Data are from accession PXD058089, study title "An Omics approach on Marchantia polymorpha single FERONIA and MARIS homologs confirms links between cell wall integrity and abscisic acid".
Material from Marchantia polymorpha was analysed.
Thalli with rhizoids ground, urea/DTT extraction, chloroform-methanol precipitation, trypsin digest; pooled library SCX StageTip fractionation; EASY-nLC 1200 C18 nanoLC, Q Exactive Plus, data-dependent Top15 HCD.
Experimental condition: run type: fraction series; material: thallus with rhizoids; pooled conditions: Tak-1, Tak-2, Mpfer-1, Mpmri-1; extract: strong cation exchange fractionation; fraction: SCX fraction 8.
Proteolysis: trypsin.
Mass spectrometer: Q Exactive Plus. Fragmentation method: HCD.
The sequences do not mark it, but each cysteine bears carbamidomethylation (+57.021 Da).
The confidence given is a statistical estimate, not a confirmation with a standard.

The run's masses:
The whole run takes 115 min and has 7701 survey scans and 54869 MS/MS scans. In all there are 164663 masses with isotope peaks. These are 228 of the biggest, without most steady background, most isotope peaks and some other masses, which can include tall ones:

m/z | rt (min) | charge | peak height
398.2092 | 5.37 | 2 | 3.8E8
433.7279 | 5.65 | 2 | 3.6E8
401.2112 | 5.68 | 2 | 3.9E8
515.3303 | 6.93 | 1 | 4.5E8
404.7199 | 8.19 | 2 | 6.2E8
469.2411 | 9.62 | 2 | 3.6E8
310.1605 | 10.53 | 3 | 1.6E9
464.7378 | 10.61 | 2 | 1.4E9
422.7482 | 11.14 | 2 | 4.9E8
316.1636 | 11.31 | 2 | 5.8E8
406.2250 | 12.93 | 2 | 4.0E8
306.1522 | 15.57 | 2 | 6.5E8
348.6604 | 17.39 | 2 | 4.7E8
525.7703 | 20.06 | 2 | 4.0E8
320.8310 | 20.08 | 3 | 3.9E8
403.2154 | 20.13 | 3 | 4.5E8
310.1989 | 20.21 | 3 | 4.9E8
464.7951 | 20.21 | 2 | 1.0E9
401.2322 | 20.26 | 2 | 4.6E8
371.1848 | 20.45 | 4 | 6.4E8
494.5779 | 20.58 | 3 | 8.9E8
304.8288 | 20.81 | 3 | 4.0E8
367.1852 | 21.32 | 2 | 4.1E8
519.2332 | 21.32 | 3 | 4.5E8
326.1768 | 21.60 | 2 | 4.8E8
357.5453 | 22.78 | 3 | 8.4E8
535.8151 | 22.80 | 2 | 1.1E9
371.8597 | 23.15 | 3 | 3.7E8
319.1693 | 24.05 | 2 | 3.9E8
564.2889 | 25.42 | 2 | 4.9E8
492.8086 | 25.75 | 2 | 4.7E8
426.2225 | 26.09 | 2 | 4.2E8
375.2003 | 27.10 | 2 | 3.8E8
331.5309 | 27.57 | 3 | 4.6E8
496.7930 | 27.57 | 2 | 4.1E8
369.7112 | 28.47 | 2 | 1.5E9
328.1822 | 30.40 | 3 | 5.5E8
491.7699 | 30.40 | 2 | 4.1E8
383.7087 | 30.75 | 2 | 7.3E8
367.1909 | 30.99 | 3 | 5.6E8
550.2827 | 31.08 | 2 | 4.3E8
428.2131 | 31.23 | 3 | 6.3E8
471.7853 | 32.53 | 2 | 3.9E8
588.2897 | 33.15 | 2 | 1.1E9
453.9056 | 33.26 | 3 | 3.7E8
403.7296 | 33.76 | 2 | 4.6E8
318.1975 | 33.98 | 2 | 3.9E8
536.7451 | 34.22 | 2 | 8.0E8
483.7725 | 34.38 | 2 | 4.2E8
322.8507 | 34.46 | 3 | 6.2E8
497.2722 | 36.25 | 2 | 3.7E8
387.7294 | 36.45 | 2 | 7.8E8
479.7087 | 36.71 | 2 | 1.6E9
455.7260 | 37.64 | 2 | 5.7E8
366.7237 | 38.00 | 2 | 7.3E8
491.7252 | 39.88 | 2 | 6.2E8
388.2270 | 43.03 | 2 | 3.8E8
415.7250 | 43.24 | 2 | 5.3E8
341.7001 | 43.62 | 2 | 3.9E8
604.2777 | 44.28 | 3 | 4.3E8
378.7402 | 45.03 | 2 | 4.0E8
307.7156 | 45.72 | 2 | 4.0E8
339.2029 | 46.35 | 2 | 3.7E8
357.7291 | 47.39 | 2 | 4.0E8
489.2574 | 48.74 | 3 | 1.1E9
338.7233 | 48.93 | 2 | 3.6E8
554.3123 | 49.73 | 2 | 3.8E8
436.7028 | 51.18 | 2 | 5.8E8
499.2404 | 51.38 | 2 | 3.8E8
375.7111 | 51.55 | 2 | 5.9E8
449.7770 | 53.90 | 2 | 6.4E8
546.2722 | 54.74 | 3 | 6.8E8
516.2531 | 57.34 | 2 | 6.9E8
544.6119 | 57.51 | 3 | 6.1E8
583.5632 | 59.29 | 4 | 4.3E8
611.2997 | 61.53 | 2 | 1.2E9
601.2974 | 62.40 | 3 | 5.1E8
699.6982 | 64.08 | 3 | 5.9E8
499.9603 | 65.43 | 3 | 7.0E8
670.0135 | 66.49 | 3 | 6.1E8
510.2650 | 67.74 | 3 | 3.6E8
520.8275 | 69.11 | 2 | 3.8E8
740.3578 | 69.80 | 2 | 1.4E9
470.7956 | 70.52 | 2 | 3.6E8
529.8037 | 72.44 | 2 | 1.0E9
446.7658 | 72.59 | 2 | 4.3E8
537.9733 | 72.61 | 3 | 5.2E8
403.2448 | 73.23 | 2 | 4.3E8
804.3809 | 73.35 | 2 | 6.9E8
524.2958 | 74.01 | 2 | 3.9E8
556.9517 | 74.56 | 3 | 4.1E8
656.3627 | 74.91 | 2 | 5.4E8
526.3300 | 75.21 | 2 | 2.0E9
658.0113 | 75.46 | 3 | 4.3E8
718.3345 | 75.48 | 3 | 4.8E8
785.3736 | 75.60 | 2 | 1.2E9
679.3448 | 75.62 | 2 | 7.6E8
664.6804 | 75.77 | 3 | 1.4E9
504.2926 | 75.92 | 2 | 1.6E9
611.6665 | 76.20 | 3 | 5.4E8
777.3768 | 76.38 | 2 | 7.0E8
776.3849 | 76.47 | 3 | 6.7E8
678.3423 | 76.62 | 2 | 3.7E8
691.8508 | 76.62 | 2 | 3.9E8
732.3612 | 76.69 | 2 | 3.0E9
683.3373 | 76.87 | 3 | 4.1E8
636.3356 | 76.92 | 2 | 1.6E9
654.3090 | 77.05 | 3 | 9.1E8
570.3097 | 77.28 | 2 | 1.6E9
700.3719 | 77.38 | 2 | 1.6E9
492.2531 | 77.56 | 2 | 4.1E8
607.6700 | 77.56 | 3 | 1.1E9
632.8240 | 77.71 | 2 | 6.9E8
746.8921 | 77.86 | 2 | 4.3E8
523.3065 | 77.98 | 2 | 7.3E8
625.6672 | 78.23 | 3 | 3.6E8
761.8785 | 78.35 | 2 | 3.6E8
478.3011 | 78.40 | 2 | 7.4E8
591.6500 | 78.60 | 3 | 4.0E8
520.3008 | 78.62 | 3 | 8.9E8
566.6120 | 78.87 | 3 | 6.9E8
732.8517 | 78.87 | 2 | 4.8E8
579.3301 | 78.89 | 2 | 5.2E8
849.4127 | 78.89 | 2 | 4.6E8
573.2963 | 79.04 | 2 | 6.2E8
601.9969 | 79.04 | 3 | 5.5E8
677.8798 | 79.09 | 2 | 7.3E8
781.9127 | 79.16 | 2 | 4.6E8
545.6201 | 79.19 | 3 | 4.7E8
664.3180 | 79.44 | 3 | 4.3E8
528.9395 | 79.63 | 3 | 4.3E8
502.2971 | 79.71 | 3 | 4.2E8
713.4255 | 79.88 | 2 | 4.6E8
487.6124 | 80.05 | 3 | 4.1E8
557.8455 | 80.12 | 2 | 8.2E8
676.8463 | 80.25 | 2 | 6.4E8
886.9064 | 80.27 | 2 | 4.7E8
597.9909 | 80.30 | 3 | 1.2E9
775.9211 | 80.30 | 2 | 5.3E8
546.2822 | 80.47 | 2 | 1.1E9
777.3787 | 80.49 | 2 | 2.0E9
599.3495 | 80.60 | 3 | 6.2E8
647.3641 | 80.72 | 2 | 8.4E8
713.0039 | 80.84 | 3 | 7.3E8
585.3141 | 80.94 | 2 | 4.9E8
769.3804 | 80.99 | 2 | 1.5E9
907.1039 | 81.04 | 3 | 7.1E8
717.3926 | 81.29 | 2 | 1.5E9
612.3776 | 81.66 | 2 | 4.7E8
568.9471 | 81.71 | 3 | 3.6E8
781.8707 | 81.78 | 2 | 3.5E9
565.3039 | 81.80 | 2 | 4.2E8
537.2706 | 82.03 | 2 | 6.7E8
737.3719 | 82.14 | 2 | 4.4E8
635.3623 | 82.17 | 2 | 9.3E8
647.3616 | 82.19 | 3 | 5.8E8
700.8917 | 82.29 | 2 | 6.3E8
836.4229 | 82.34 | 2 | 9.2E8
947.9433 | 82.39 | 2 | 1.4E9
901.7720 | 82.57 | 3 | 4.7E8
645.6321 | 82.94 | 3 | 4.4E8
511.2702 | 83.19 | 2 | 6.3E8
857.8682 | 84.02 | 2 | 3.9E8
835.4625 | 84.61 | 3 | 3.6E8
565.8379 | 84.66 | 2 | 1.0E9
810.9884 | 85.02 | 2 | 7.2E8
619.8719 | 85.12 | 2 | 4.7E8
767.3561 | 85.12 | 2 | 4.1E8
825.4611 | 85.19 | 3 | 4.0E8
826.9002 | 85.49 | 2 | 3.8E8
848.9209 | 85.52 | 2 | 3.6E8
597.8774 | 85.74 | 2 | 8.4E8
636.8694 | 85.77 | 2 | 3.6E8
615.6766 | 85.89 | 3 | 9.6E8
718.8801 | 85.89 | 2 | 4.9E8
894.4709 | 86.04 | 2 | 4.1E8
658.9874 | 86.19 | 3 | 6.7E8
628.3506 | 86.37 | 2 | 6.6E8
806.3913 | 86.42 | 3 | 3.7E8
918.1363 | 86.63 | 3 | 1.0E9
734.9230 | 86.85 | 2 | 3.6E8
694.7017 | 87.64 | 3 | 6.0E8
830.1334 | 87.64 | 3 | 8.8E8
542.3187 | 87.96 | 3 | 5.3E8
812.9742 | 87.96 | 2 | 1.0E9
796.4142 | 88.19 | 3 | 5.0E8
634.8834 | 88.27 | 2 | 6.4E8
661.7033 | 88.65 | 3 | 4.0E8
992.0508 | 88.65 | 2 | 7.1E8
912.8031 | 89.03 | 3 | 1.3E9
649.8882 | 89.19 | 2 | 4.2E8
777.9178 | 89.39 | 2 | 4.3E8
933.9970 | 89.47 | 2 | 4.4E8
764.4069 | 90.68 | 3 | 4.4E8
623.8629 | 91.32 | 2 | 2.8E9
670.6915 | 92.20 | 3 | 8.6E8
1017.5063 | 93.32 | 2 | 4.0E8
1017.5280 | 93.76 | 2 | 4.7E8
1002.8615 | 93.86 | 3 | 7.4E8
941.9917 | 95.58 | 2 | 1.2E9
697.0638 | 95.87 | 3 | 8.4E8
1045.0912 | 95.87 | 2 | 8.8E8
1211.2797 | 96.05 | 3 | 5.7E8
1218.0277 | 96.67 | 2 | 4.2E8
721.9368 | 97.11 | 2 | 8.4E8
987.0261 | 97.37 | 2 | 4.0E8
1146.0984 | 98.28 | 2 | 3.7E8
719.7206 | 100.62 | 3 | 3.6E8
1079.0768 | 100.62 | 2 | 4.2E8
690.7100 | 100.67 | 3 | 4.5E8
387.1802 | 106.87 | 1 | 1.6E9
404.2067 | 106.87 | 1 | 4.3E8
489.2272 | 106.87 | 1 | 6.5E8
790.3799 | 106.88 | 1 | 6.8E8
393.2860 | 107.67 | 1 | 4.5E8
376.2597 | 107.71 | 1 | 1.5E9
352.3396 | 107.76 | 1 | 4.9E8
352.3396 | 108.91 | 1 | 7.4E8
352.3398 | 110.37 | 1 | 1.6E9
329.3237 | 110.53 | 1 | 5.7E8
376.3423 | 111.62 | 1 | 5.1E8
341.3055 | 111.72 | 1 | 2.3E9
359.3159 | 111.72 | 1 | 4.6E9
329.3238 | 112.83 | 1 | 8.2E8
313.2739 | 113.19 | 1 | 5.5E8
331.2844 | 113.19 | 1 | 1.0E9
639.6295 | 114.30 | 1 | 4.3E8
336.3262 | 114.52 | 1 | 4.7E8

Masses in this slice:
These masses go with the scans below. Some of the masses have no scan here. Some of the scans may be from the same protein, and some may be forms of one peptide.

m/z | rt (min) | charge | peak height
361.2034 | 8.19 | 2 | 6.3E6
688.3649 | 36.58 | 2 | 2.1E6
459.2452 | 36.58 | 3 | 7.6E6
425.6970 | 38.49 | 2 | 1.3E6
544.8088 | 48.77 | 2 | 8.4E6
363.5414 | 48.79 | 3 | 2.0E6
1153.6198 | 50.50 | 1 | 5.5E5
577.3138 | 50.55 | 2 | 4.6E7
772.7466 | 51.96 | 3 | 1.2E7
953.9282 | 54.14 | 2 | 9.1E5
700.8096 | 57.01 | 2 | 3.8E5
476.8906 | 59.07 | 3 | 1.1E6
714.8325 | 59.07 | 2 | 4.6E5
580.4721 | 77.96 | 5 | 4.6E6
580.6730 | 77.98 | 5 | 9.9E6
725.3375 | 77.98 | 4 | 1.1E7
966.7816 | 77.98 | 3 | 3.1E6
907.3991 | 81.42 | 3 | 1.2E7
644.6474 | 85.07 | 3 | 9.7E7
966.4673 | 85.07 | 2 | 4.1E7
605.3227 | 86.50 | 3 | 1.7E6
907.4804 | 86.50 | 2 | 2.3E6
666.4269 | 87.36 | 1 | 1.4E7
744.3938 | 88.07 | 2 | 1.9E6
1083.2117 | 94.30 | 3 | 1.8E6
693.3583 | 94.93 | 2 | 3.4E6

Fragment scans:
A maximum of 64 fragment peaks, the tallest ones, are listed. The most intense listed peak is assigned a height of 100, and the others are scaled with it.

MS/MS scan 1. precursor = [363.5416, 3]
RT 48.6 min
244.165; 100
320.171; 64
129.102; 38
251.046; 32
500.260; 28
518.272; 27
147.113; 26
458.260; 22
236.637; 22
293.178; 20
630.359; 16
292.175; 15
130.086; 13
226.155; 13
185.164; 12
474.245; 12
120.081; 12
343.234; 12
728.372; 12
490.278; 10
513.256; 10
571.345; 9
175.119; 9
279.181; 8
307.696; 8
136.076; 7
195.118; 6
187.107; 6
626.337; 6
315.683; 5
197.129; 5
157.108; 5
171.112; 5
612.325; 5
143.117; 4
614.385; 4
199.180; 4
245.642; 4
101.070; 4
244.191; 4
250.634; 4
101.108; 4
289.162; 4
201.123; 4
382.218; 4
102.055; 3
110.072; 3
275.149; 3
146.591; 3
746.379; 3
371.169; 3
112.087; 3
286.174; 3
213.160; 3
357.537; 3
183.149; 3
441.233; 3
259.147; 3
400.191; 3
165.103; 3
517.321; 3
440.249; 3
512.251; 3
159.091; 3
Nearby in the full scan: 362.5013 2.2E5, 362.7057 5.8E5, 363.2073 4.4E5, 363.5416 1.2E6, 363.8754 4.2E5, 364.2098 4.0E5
Peak identities: imm(K) at 101.108, imm(R-17) at 112.087, y1-18 at 129.102, y1-17 at 130.086, imm(Y) at 136.076, y1 at 147.113, int. VP at 197.129, y2-18 at 226.155, y2 at 244.165, b4-18^2 at 250.634, y5^2 at 286.174, a2 at 292.175, b2 at 320.171, y3 at 343.234, parent-18^3 at 357.537, y4-18 at 440.249, y4-17 at 441.233, y4 at 458.260, a4 at 490.278, b4-18 at 500.260, b4 at 518.272, y5 at 571.345, b6-18 at 728.372, b6 at 746.379
Putative IDs:
#1 RYPTLDVPK, probability 99%

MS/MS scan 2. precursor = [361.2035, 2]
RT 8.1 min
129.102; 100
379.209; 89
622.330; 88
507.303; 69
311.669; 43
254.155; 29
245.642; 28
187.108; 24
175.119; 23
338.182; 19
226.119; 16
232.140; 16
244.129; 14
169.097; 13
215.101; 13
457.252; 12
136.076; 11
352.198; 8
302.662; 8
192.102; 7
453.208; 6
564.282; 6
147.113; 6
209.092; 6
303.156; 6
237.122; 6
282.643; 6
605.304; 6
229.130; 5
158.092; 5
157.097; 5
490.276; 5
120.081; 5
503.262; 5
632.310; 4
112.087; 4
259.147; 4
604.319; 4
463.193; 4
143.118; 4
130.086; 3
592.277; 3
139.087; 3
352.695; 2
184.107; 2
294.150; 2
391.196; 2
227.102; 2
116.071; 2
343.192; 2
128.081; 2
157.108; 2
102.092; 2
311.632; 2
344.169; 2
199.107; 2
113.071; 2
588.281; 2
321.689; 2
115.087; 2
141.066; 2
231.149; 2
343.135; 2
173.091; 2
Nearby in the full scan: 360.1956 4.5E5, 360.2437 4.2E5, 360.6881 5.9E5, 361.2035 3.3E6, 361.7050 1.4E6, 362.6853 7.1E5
Peak identities: none made
Putative IDs: unidentified

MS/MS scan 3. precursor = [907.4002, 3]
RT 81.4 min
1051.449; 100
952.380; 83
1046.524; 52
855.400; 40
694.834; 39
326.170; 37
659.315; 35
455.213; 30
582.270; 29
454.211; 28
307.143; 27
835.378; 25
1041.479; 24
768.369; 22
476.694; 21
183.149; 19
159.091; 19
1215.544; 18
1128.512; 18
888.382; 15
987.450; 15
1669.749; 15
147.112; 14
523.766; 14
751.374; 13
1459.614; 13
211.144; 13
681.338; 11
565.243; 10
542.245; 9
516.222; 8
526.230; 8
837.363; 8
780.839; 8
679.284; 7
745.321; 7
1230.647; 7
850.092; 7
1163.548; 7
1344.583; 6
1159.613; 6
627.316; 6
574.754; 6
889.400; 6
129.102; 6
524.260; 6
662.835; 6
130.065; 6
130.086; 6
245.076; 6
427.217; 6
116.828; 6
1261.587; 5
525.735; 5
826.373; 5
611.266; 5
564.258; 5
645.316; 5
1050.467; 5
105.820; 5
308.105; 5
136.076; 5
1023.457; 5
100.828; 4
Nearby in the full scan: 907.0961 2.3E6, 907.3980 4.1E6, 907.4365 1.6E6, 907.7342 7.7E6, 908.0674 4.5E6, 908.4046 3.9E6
Peak identities: y1-18 at 129.102, y1-17 at 130.086, imm(Y) at 136.076, y1 at 147.112, imm(W) at 159.091, int. PL-28 at 183.149, int. PL at 211.144, int. DE at 245.076, y2 at 307.143, int. FC at 308.105, int. PLD at 326.170, y3 at 454.211, int. PLDE at 455.213, b8^2 at 476.694, b4 at 516.222, b9^2 at 526.230, int. PLDES at 542.245, y4-18 at 564.258, y4-17 at 565.243, b10^2 at 574.754, y4 at 582.270, b5 at 679.284, y5 at 681.338, y6 at 768.369, y14-18^2 at 826.373, y14^2 at 835.378, y7 at 855.400, b8-64 at 888.382, b8 at 952.380, b9-64 at 987.450, a9 at 1023.457, y8 at 1041.479, b9 at 1051.449, y9 at 1128.512, y10 at 1215.544, b11 at 1261.587, y11 at 1344.583, y12 at 1459.614, y14 at 1669.749
Putative IDs:
#1 M(ox)RPDYSADVPLDESSWSSVQFCK, probability 99%

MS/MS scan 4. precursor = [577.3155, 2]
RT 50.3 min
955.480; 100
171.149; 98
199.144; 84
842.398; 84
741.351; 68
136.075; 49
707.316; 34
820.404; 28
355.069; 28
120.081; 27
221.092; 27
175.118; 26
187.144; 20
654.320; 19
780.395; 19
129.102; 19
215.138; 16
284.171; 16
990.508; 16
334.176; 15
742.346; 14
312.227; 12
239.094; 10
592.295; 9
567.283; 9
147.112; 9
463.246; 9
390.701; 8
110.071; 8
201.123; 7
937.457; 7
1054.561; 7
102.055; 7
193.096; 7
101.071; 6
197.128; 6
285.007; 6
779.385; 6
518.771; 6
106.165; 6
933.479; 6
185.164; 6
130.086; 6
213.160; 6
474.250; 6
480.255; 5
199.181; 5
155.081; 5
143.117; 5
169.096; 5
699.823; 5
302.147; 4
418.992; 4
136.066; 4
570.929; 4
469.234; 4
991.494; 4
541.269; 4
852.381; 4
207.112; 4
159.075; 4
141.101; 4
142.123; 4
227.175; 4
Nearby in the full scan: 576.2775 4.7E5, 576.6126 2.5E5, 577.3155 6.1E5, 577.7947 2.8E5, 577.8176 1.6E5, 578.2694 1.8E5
Peak identities: imm(F) at 120.081, int. SA at 159.075, a2 at 171.149, y1 at 175.118, int. VL-28 at 185.164, int. LT-28 at 187.144, int. LT-18 at 197.128, b2 at 199.144, int. VL at 213.160, int. LT at 215.138, b3 at 312.227, y9-18^2 at 469.234, y4 at 480.255, y10-18^2 at 518.771, y5 at 567.283, y6 at 654.320, y7 at 741.351, y8 at 842.398, y9 at 955.480
Putative IDs:
#1 VVLTSSSSAFR, probability 99%

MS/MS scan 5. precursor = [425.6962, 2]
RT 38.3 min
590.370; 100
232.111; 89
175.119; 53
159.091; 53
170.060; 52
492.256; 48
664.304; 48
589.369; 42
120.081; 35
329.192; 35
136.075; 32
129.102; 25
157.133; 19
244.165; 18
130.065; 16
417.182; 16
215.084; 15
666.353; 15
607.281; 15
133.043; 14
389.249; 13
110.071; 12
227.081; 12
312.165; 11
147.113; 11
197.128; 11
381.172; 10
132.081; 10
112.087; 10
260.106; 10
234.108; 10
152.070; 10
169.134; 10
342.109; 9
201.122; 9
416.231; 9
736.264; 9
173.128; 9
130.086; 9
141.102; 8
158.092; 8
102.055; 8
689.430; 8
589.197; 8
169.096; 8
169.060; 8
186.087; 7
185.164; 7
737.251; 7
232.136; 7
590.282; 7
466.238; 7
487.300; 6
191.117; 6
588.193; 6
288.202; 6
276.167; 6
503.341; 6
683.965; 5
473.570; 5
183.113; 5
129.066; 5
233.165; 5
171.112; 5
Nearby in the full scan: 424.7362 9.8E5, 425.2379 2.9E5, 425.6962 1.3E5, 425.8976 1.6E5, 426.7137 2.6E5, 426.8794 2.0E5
Peak identities: imm(R-17) at 112.087, imm(Y) at 136.075, y1-17 at 158.092, imm(W) at 159.091, y1 at 175.119, y3-17 at 312.165, y3 at 329.192, parent-17^2 at 417.182, y4 at 492.256, y5 at 607.281, y6 at 664.304
Putative IDs:
#1 WGDYPGR, probability 99%

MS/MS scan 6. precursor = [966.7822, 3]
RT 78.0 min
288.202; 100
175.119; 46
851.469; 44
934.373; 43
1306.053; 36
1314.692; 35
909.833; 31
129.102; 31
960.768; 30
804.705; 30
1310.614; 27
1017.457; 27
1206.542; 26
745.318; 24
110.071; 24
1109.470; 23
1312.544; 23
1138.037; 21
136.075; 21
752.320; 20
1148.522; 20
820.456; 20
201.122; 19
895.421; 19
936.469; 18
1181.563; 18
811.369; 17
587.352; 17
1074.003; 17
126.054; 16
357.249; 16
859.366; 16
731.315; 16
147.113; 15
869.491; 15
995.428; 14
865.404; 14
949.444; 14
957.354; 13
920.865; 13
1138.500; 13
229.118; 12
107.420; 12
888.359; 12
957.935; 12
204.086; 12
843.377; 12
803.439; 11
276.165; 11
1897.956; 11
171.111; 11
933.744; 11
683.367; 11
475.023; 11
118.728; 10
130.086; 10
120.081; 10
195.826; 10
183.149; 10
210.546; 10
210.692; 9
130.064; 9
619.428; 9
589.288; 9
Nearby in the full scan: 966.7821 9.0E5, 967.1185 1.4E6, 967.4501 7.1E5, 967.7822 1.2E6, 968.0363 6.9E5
Peak identities: imm(H) at 110.071, y1 at 175.119, a2 at 201.122, b2 at 229.118, y2 at 288.202, y5 at 587.352, b12^2 at 745.318, b6 at 752.320, b14^2 at 859.366, b7 at 865.404, y16^2 at 895.421, parent-18^3 at 960.768, y18^2 at 1017.457, y19^2 at 1074.003, b9 at 1109.470, y20^2 at 1138.037, b23^2 at 1306.053, y12 at 1310.614
Putative IDs:
#1 VEEEHQIEDWGHVEGGHDIDIADLR, probability 90%

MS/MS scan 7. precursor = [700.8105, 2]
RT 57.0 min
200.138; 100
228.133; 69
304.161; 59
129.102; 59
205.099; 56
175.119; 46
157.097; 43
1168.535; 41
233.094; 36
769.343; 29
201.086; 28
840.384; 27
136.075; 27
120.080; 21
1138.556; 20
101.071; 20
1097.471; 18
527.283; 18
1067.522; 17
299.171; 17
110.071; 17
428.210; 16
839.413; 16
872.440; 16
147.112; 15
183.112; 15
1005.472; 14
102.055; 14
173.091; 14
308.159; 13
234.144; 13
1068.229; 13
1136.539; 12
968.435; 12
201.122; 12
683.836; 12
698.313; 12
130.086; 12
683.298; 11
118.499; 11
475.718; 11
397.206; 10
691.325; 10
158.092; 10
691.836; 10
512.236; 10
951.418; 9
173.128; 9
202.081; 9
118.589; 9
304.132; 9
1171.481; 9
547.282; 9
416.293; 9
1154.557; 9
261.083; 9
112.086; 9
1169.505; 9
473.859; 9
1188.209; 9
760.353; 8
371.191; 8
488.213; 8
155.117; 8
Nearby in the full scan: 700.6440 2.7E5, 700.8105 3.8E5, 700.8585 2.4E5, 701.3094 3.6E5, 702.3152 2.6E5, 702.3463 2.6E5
Peak identities: imm(Q) at 101.071, imm(E) at 102.055, y1-18 at 129.102, y1-17 at 130.086, imm(Y) at 136.075, y1 at 147.112, a2 at 205.099, b2 at 233.094, y2 at 234.144, b3 at 304.132, y3 at 397.206, y8-18^2 at 475.718, y4 at 512.236, y5 at 698.313, y6 at 769.343, y7 at 840.384, y8-17 at 951.418, y8 at 968.435, y9 at 1097.471, y10 at 1168.535
Putative IDs:
#1 TMAEQAAWDYSK, probability 99%

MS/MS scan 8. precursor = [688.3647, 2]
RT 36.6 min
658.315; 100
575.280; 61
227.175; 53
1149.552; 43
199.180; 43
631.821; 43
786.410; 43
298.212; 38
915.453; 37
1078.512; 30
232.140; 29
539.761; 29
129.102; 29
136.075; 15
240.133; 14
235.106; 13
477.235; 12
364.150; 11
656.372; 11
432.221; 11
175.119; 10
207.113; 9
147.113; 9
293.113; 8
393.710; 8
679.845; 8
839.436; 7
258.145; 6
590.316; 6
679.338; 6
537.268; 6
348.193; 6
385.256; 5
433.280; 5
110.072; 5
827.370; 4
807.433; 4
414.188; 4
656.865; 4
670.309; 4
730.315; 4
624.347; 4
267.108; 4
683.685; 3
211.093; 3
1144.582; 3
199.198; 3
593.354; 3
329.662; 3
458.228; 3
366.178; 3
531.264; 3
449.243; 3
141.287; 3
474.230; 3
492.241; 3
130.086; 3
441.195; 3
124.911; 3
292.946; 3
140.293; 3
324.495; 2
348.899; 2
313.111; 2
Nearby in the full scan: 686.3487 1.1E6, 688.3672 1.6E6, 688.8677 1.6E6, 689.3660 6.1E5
Peak identities: imm(Y) at 136.075, y1 at 175.119, a2 at 199.180, int. AY-28 at 207.113, b2 at 227.175, y2 at 232.140, int. AY at 235.106, int. EK-18 at 240.133, int. EK at 258.145, int. YE at 293.113, b3 at 298.212, y6^2 at 329.662, int. LAY at 348.193, int. AYE at 364.150, y7^2 at 393.710, y4 at 432.221, y8^2 at 458.228, int. LAYE at 477.235, int. AYEK at 492.241, y9^2 at 539.761, y10^2 at 575.280, b5 at 590.316, y11^2 at 631.821, y6 at 658.315, parent-17^2 at 679.845, y7 at 786.410, y8 at 915.453, y9 at 1078.512, b10 at 1144.582, y10 at 1149.552
Putative IDs:
#1 ILAYEKPEAEGR, probability 99%

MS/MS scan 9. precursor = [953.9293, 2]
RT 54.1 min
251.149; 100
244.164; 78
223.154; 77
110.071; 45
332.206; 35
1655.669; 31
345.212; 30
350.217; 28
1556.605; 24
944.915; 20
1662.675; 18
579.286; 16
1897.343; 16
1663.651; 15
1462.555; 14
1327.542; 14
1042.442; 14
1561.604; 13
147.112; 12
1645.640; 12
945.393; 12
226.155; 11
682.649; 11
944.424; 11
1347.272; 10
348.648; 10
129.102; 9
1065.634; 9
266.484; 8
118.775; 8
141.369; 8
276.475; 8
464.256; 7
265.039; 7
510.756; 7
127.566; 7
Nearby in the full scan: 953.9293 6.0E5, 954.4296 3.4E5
Peak identities: none made
Putative IDs: no reliable match

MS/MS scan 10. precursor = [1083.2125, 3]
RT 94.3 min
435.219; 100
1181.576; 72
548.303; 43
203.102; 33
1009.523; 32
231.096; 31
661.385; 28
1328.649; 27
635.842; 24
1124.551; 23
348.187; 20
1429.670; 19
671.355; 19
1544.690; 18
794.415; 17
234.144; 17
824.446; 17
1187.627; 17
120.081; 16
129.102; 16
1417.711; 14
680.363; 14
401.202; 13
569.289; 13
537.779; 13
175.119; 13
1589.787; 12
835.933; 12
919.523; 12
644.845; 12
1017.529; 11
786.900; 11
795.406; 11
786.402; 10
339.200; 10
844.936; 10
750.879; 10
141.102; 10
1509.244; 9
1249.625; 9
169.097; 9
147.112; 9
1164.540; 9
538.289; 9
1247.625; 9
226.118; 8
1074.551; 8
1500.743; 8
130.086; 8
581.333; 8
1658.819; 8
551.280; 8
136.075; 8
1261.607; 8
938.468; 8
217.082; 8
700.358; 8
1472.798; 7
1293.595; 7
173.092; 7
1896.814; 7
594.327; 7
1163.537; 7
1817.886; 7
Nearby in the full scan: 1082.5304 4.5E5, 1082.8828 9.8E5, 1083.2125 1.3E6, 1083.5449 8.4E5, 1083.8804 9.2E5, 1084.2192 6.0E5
Peak identities: imm(F) at 120.081, y1-18 at 129.102, y1-17 at 130.086, imm(Y) at 136.075, int. PA-28 at 141.102, y1 at 147.112, int. PA at 169.097, int. TA at 173.092, a2 at 203.102, int. DT at 217.082, int. PAG at 226.118, b2 at 231.096, y2 at 234.144, int. PAGI at 339.200, y3 at 348.187, int. EGIT at 401.202, y4 at 435.219, y5 at 548.303, b6-18 at 551.280, b6 at 569.289, y6 at 661.385, b14-18^2 at 700.358, b15-18^2 at 750.879, b16-18^2 at 786.402, b16-18^2 iso1 at 786.900, b16^2 at 795.406, y7 at 824.446, y9 at 1009.523, y10 at 1124.551, y11-17 at 1164.540, y11 at 1181.576, b12 at 1247.625, y12 at 1328.649, b14 at 1417.711, y13 at 1429.670, b15-18 at 1500.743
Putative IDs:
#1 TEPAGILEGHLEGITALDTFGDGQYLISNSK via the M+1 peak, probability 99%

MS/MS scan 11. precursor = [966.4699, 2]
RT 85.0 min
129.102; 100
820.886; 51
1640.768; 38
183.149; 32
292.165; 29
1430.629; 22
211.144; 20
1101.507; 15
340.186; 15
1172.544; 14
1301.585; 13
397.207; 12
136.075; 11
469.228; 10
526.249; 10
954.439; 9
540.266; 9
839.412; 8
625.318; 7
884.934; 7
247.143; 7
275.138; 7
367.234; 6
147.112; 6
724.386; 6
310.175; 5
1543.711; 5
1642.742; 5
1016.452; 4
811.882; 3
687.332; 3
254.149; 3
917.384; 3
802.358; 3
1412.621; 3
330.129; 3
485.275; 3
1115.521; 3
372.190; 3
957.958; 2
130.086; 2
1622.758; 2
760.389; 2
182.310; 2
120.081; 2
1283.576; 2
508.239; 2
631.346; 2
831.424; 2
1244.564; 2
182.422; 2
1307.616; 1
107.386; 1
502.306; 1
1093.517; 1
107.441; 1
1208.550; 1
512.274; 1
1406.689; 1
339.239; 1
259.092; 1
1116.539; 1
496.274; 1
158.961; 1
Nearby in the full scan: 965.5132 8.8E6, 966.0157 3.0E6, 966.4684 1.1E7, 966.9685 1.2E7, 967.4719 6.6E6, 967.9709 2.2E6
Peak identities: imm(F) at 120.081, y1-18 at 129.102, y1-17 at 130.086, imm(Y) at 136.075, y1 at 147.112, int. PI-28 at 183.149, int. PI at 211.144, int. EE at 259.092, b2-17 at 275.138, b2 at 292.165, y2 at 310.175, int. EEA at 330.129, int. KPI at 339.239, int. PIE at 340.186, b3-17 at 372.190, y3 at 397.207, int. PIEE at 469.228, b4-17 at 485.275, b4 at 502.306, y4-18 at 508.239, y4 at 526.249, int. PIEEA at 540.266, y5 at 625.318, b5 at 631.346, int. PIEEAF at 687.332, y6 at 724.386, b6 at 760.389, b14^2 at 811.882, y14^2 at 820.886, b7 at 831.424, y7 at 839.412, y15^2 at 884.934, y8 at 954.439, parent-17^2 at 957.958, b9 at 1093.517, y9 at 1101.507, y10 at 1172.544, b10 at 1208.550, y11-18 at 1283.576, y11 at 1301.585, b11 at 1307.616, b12 at 1406.689, y12-18 at 1412.621, y12 at 1430.629, y13 at 1543.711, b14 at 1622.758, y14 at 1640.768
Putative IDs:
#1 YKPIEEAFDDVVESYK, probability 99%

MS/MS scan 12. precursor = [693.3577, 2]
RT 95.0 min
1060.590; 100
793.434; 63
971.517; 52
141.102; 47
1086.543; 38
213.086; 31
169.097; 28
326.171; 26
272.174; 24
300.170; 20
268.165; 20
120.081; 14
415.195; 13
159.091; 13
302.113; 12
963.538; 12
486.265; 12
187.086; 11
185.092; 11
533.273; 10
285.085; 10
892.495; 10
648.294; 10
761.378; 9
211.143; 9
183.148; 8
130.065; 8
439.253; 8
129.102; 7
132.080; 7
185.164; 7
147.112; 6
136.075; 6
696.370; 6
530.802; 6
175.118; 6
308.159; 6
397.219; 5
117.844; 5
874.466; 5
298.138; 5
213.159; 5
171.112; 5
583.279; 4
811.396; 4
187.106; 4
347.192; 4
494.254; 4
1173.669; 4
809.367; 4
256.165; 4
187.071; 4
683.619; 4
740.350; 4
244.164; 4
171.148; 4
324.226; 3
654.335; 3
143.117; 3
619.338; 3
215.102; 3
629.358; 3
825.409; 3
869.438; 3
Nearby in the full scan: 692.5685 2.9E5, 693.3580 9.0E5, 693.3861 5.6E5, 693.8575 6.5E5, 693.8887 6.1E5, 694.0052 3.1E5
Peak identities: y1-18 at 129.102, y1 at 147.112, imm(W) at 159.091, a2 at 272.174, b2 at 300.170, int. PLL at 324.226, int. DPL at 326.171, y3 at 347.192, b3 at 415.195, int. DPLL at 439.253, y8^2 at 486.265, y4 at 533.273, y5 at 648.294, int. PLLDWA at 696.370, y6 at 761.378, y7 at 874.466, y8 at 971.517, y9 at 1086.543
Putative IDs:
#1 LWDPLLDWAEK, probability 99%

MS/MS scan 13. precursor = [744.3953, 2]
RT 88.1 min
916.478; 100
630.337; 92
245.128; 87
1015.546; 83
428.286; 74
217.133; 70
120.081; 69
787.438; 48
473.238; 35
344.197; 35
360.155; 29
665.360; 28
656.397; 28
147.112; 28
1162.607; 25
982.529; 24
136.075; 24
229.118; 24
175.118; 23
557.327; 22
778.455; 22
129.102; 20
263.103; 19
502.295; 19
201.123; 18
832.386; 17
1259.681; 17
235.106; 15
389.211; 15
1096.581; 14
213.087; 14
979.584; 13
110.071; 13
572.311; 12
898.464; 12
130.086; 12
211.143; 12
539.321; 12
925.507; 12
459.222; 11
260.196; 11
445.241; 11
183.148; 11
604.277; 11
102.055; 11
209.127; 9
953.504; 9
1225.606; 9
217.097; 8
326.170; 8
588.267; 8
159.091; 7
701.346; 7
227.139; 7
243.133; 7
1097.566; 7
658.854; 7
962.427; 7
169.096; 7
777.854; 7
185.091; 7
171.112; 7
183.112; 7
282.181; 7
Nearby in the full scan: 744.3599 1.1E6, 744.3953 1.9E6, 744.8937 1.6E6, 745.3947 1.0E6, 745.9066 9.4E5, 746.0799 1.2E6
Peak identities: imm(E) at 102.055, imm(F) at 120.081, y1-18 at 129.102, y1-17 at 130.086, y1 at 147.112, int. PA at 169.096, int. DP-28 at 185.091, a2 at 201.123, int. DP at 213.087, int. PF-28 at 217.133, b2 at 229.118, int. PF at 245.128, y2 at 260.196, int. PAI at 282.181, b3 at 326.170, int. PFV at 344.197, int. DPF at 360.155, y4 at 428.286, a4 at 445.241, int. DPFV at 459.222, b4 at 473.238, y5-18 at 539.321, y5 at 557.327, b5 at 572.311, int. PFVEM at 604.277, y11^2 at 630.337, y6 at 656.397, b6 at 701.346, y7 at 787.438, b7 at 832.386, y8-18 at 898.464, y8 at 916.478, y9 at 1015.546, y10 at 1162.607
Putative IDs:
#1 IDPFVEMVEPAIK, probability 99%
Another precursor seems to contribute: FDENGFLYIVDR [z=2] - y1 at 175.118, b2 at 263.103, y3 at 389.211, y4 at 502.295, y5 at 665.360, y7 at 925.507, y8 at 982.529, y9 at 1096.581

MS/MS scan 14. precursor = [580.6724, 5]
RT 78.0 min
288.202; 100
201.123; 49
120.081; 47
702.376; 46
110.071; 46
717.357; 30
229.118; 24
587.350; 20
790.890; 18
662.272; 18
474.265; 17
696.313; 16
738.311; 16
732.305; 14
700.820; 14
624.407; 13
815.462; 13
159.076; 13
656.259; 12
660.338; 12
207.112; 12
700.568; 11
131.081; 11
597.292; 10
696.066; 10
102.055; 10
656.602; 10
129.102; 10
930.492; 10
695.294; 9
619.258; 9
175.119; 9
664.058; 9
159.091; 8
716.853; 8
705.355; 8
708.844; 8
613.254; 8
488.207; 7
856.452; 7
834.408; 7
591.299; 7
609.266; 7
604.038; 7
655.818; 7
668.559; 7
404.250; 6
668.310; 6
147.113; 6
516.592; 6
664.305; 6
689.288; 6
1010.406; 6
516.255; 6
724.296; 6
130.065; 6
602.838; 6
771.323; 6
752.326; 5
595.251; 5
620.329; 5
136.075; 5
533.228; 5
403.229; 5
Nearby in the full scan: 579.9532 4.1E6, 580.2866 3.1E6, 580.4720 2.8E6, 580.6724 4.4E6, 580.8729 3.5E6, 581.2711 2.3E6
Peak identities: imm(E) at 102.055, imm(H) at 110.071, imm(W) at 159.091, y1 at 175.119, a2 at 201.123, b2 at 229.118, y2 at 288.202, y3 at 403.229, y4 at 474.265, y14^3 at 516.255, y14^3 iso1 at 516.592, y5 at 587.350, y11^2 at 591.299, y16^3 at 597.292, y12^2 at 655.818, b18^3 at 695.294, y6 at 702.376, y13^2 at 705.355, b6 at 752.326, y7 at 815.462, y8 at 930.492
Putative IDs:
#1 VEEEHQIEDWGHVEGGHDIDIADLR via the M+1 peak, probability 99%

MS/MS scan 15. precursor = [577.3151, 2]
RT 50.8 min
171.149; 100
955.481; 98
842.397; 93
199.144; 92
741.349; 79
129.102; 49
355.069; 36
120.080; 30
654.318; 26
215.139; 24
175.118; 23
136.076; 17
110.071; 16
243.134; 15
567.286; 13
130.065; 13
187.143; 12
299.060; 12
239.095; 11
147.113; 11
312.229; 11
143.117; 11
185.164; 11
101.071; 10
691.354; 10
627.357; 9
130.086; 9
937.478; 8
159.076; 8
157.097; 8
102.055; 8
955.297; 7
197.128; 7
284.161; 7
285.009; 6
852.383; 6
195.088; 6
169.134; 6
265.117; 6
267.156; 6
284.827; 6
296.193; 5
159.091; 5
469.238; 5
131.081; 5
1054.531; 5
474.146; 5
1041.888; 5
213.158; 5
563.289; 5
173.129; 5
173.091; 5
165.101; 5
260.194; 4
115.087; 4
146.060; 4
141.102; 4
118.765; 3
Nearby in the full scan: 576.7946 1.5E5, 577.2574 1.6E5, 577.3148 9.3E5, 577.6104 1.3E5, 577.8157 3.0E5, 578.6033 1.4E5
The same precursor as scan 4. Shared peaks include scan 4's b2, b3, y1, y5, y6, y7, y8 and y9.
Peak identities: imm(F) at 120.080, int. SA-28 at 131.081, int. SA at 159.076, a2 at 171.149, y1 at 175.118, int. VL-28 at 185.164, int. LT-28 at 187.143, int. LT-18 at 197.128, b2 at 199.144, int. VL at 213.158, int. LT at 215.139, b3 at 312.229, y9-18^2 at 469.238, y5 at 567.286, y6 at 654.318, y7 at 741.349, y8 at 842.397, y9-18 at 937.478, y9 at 955.481
Putative IDs:
#1 VVLTSSSSAFR, probability 99%

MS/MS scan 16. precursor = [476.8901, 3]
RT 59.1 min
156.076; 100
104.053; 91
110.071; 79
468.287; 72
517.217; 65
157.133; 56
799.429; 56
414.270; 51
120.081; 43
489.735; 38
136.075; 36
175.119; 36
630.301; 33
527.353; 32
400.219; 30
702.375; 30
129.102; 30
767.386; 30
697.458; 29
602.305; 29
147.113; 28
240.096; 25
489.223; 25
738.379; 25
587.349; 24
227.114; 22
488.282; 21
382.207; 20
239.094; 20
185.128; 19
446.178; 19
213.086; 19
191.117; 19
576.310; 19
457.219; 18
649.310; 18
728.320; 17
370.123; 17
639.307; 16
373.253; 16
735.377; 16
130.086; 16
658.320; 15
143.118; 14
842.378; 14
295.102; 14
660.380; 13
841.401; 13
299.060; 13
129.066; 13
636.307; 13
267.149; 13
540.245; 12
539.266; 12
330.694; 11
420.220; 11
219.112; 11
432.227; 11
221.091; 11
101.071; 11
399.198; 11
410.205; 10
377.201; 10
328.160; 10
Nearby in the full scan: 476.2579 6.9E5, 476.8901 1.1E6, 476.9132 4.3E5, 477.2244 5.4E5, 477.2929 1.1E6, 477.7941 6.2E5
Peak identities: imm(M) at 104.053, imm(H) at 110.071, imm(Y) at 136.075, y1 at 156.076, y2 at 227.114, y3 at 328.160, y4 at 399.198, int. GYVH at 457.219, y9^2 at 489.735, y10^2 at 539.266, y12^2 at 649.310, y7 at 728.320, y8 at 841.401
Putative IDs:
#1 MGYVHIDDVATAH, probability 99%

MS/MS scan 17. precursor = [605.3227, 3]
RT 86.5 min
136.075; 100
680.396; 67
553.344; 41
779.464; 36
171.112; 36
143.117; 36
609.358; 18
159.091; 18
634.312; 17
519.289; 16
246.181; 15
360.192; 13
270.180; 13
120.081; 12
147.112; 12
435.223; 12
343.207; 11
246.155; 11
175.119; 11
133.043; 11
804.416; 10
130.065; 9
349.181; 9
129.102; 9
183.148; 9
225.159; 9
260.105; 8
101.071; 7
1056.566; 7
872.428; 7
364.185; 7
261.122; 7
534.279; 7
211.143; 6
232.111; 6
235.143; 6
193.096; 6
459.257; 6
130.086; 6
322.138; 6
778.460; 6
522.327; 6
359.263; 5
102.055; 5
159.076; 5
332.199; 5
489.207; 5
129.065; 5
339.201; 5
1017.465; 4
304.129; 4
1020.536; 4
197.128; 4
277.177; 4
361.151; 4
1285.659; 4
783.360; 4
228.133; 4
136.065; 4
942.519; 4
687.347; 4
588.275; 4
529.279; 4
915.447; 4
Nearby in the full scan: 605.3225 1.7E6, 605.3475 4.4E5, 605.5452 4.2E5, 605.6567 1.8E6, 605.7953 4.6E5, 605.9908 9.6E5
Peak identities: int. GA-28 at 101.071, int. GA at 129.065, y1-18 at 129.102, y1-17 at 130.086, imm(C(cam)) at 133.043, imm(Y) at 136.075, a2 at 143.117, y1 at 147.112, int. TG at 159.076, b2 at 171.112, int. VC-28 at 232.111, y2 at 246.181, int. VC at 260.105, b3 at 270.180, int. ASY-18 at 304.129, int. ASY at 322.138, y3 at 359.263, int. CVT at 361.151, int. SYL at 364.185, int. ASYL at 435.223, y4 at 522.327, b5 at 529.279, y5 at 609.358, y6 at 680.396, b7 at 687.347, y7 at 779.464, b10 at 872.428, y8 at 942.519, y10 at 1056.566
Putative IDs:
#1 GLVCVTGAGGYVASYLVK, probability 99%

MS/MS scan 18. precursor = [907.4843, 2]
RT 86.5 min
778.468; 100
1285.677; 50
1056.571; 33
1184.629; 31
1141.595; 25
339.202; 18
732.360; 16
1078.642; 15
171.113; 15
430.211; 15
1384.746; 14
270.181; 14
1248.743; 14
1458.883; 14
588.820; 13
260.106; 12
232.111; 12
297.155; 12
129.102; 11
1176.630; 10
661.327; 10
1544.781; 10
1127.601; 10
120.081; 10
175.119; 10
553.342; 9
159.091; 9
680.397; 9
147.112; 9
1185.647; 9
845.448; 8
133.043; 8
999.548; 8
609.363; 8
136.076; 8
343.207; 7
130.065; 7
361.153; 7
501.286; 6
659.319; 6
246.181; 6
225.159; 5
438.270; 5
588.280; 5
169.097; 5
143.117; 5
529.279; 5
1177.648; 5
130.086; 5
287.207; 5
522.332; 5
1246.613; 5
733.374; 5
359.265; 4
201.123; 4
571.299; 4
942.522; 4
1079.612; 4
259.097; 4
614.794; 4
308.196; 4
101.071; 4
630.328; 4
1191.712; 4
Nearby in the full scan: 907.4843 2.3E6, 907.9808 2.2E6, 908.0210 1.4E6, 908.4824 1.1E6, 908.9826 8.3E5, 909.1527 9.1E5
The same neutral mass as scan 17, in a different charge state and at about the same time. Shared peaks include scan 17's y1, y2, y3, y4, y5, y6, y8 and y10.
Peak identities: y1-18 at 129.102, y1-17 at 130.086, imm(C(cam)) at 133.043, imm(Y) at 136.076, a2 at 143.117, y1 at 147.112, b2 at 171.113, y2 at 246.181, b3 at 270.181, y3 at 359.265, int. CVT at 361.153, b4 at 430.211, a5 at 501.286, y4 at 522.332, b5 at 529.279, y5 at 609.363, b6 at 630.328, y6 at 680.397, y8 at 942.522, y9 at 999.548, y10 at 1056.571, y11 at 1127.601, y12 at 1184.629, y13 at 1285.677, y14 at 1384.746, y15 at 1544.781
Putative IDs:
#1 GLVCVTGAGGYVASYLVK, probability 99%
Another precursor seems to contribute: SGNPPLGLGLGGLQPLPAR [z=2] - y1 at 175.119, y3 at 343.207, y5 at 553.342, y11 at 1078.642, y12 at 1191.712, y13 at 1248.743, y15 at 1458.883

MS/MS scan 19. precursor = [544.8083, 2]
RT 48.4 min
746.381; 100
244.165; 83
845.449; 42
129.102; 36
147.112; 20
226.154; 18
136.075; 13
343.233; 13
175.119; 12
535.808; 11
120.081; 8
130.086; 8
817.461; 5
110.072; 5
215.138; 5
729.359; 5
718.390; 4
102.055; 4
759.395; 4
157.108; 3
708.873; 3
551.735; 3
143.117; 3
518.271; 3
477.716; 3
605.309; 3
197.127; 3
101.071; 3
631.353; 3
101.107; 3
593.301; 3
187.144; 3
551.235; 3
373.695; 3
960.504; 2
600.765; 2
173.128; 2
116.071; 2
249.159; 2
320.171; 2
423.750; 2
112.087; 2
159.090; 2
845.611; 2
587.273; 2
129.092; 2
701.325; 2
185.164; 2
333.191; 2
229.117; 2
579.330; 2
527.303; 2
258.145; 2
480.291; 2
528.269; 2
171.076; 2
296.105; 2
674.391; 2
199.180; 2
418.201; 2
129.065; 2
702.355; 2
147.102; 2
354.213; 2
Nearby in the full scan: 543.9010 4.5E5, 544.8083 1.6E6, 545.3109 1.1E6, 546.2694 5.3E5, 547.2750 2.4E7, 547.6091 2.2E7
The same neutral mass as scan 1, in a different charge state and at about the same time. Recurring here: scan 1's b2, b4, b6, y1, y2 and y3.
Peak identities: imm(K) at 101.107, imm(R-17) at 112.087, y1-18 at 129.102, y1-17 at 130.086, imm(Y) at 136.075, y1 at 147.112, int. TL-28 at 187.144, int. VP at 197.127, int. TL at 215.138, y2-18 at 226.154, int. LD at 229.117, y2 at 244.165, b2 at 320.171, y3 at 343.233, b6^2 at 373.695, b4 at 518.271, b5 at 631.353, a6 at 718.390, b6-17 at 729.359, b6 at 746.381, b7 at 845.449
Putative IDs:
#1 RYPTLDVPK, probability 99%

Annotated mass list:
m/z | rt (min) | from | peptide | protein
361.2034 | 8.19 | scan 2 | no label | -
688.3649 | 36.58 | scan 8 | ILAYEKPEAEGR | NAD-dependent epimerase/dehydratase domain-containing protein (A0A176W0A0)
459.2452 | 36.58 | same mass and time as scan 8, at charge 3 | ILAYEKPEAEGR | NAD-dependent epimerase/dehydratase domain-containing protein (A0A176W0A0)
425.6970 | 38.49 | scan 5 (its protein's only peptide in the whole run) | WGDYPGR | Uncharacterized protein (A0A176WLE2) (rests on one peptide)
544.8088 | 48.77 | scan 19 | RYPTLDVPK | NAD-dependent epimerase/dehydratase domain-containing protein (A0A176W0A0)
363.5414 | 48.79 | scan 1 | RYPTLDVPK | NAD-dependent epimerase/dehydratase domain-containing protein (A0A176W0A0)
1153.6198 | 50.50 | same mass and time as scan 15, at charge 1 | VVLTSSSSAFR | NAD-dependent epimerase/dehydratase domain-containing protein (A0A176W0A0)
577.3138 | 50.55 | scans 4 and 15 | VVLTSSSSAFR | NAD-dependent epimerase/dehydratase domain-containing protein (A0A176W0A0)
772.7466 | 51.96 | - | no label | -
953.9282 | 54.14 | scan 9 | no label | -
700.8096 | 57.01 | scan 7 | TMAEQAAWDYSK | NAD-dependent epimerase/dehydratase domain-containing protein (A0A176W0A0)
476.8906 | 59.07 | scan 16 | MGYVHIDDVATAH | NAD-dependent epimerase/dehydratase domain-containing protein (A0A176W0A0)
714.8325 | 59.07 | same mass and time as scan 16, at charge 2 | MGYVHIDDVATAH | NAD-dependent epimerase/dehydratase domain-containing protein (A0A176W0A0)
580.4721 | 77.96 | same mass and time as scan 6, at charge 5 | VEEEHQIEDWGHVEGGHDIDIADLR | ATP synthase mitochondrial F1 complex assembly factor 2 (A0AAF6B1B4)
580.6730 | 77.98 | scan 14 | VEEEHQIEDWGHVEGGHDIDIADLR via the M+1 peak | ATP synthase mitochondrial F1 complex assembly factor 2 (A0AAF6B1B4)
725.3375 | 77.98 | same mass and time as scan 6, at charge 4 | VEEEHQIEDWGHVEGGHDIDIADLR | ATP synthase mitochondrial F1 complex assembly factor 2 (A0AAF6B1B4)
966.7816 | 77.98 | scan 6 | VEEEHQIEDWGHVEGGHDIDIADLR | ATP synthase mitochondrial F1 complex assembly factor 2 (A0AAF6B1B4)
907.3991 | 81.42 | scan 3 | M(ox)RPDYSADVPLDESSWSSVQFCK | NAD-dependent epimerase/dehydratase domain-containing protein (A0A176W0A0)
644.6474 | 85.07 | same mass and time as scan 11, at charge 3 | YKPIEEAFDDVVESYK | NAD-dependent epimerase/dehydratase domain-containing protein (A0A176W0A0)
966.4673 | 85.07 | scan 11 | YKPIEEAFDDVVESYK | NAD-dependent epimerase/dehydratase domain-containing protein (A0A176W0A0)
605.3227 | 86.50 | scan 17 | GLVCVTGAGGYVASYLVK | NAD-dependent epimerase/dehydratase domain-containing protein (A0A176W0A0)
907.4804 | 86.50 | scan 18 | GLVCVTGAGGYVASYLVK | NAD-dependent epimerase/dehydratase domain-containing protein (A0A176W0A0)
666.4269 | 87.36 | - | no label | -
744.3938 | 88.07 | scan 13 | IDPFVEMVEPAIK | NAD-dependent epimerase/dehydratase domain-containing protein (A0A176W0A0)
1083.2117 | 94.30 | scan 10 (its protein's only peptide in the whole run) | TEPAGILEGHLEGITALDTFGDGQYLISNSK via the M+1 peak | Uncharacterized protein (A0A176WLE2) (rests on one peptide)
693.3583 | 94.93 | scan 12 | LWDPLLDWAEK | ATP synthase mitochondrial F1 complex assembly factor 2 (A0AAF6B1B4)

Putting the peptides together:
- Scans 1, 3, 4, 7, 8, 11, 13, 15, 16, 17, 18 and 19: 9 peptides of NAD-dependent epimerase/dehydratase domain-containing protein (AXG93_815s1630, A0A176W0A0). These scans cover residues 12-29, 99-111, 128-161, 172-183, 230-254, 274-282 and 307-322 of its 327 residues.
- Scans 5 and 10: 2 peptides of Uncharacterized protein (AXG93_3005s1260, A0A176WLE2). These scans cover residues 410-440 and 473-479 of its 602 residues.
- Scans 6, 12 and 14: 2 peptides of ATP synthase mitochondrial F1 complex assembly factor 2 (Mp_3g16040, A0AAF6B1B4). These scans cover residues 163-173 and 245-269 of its 284 residues.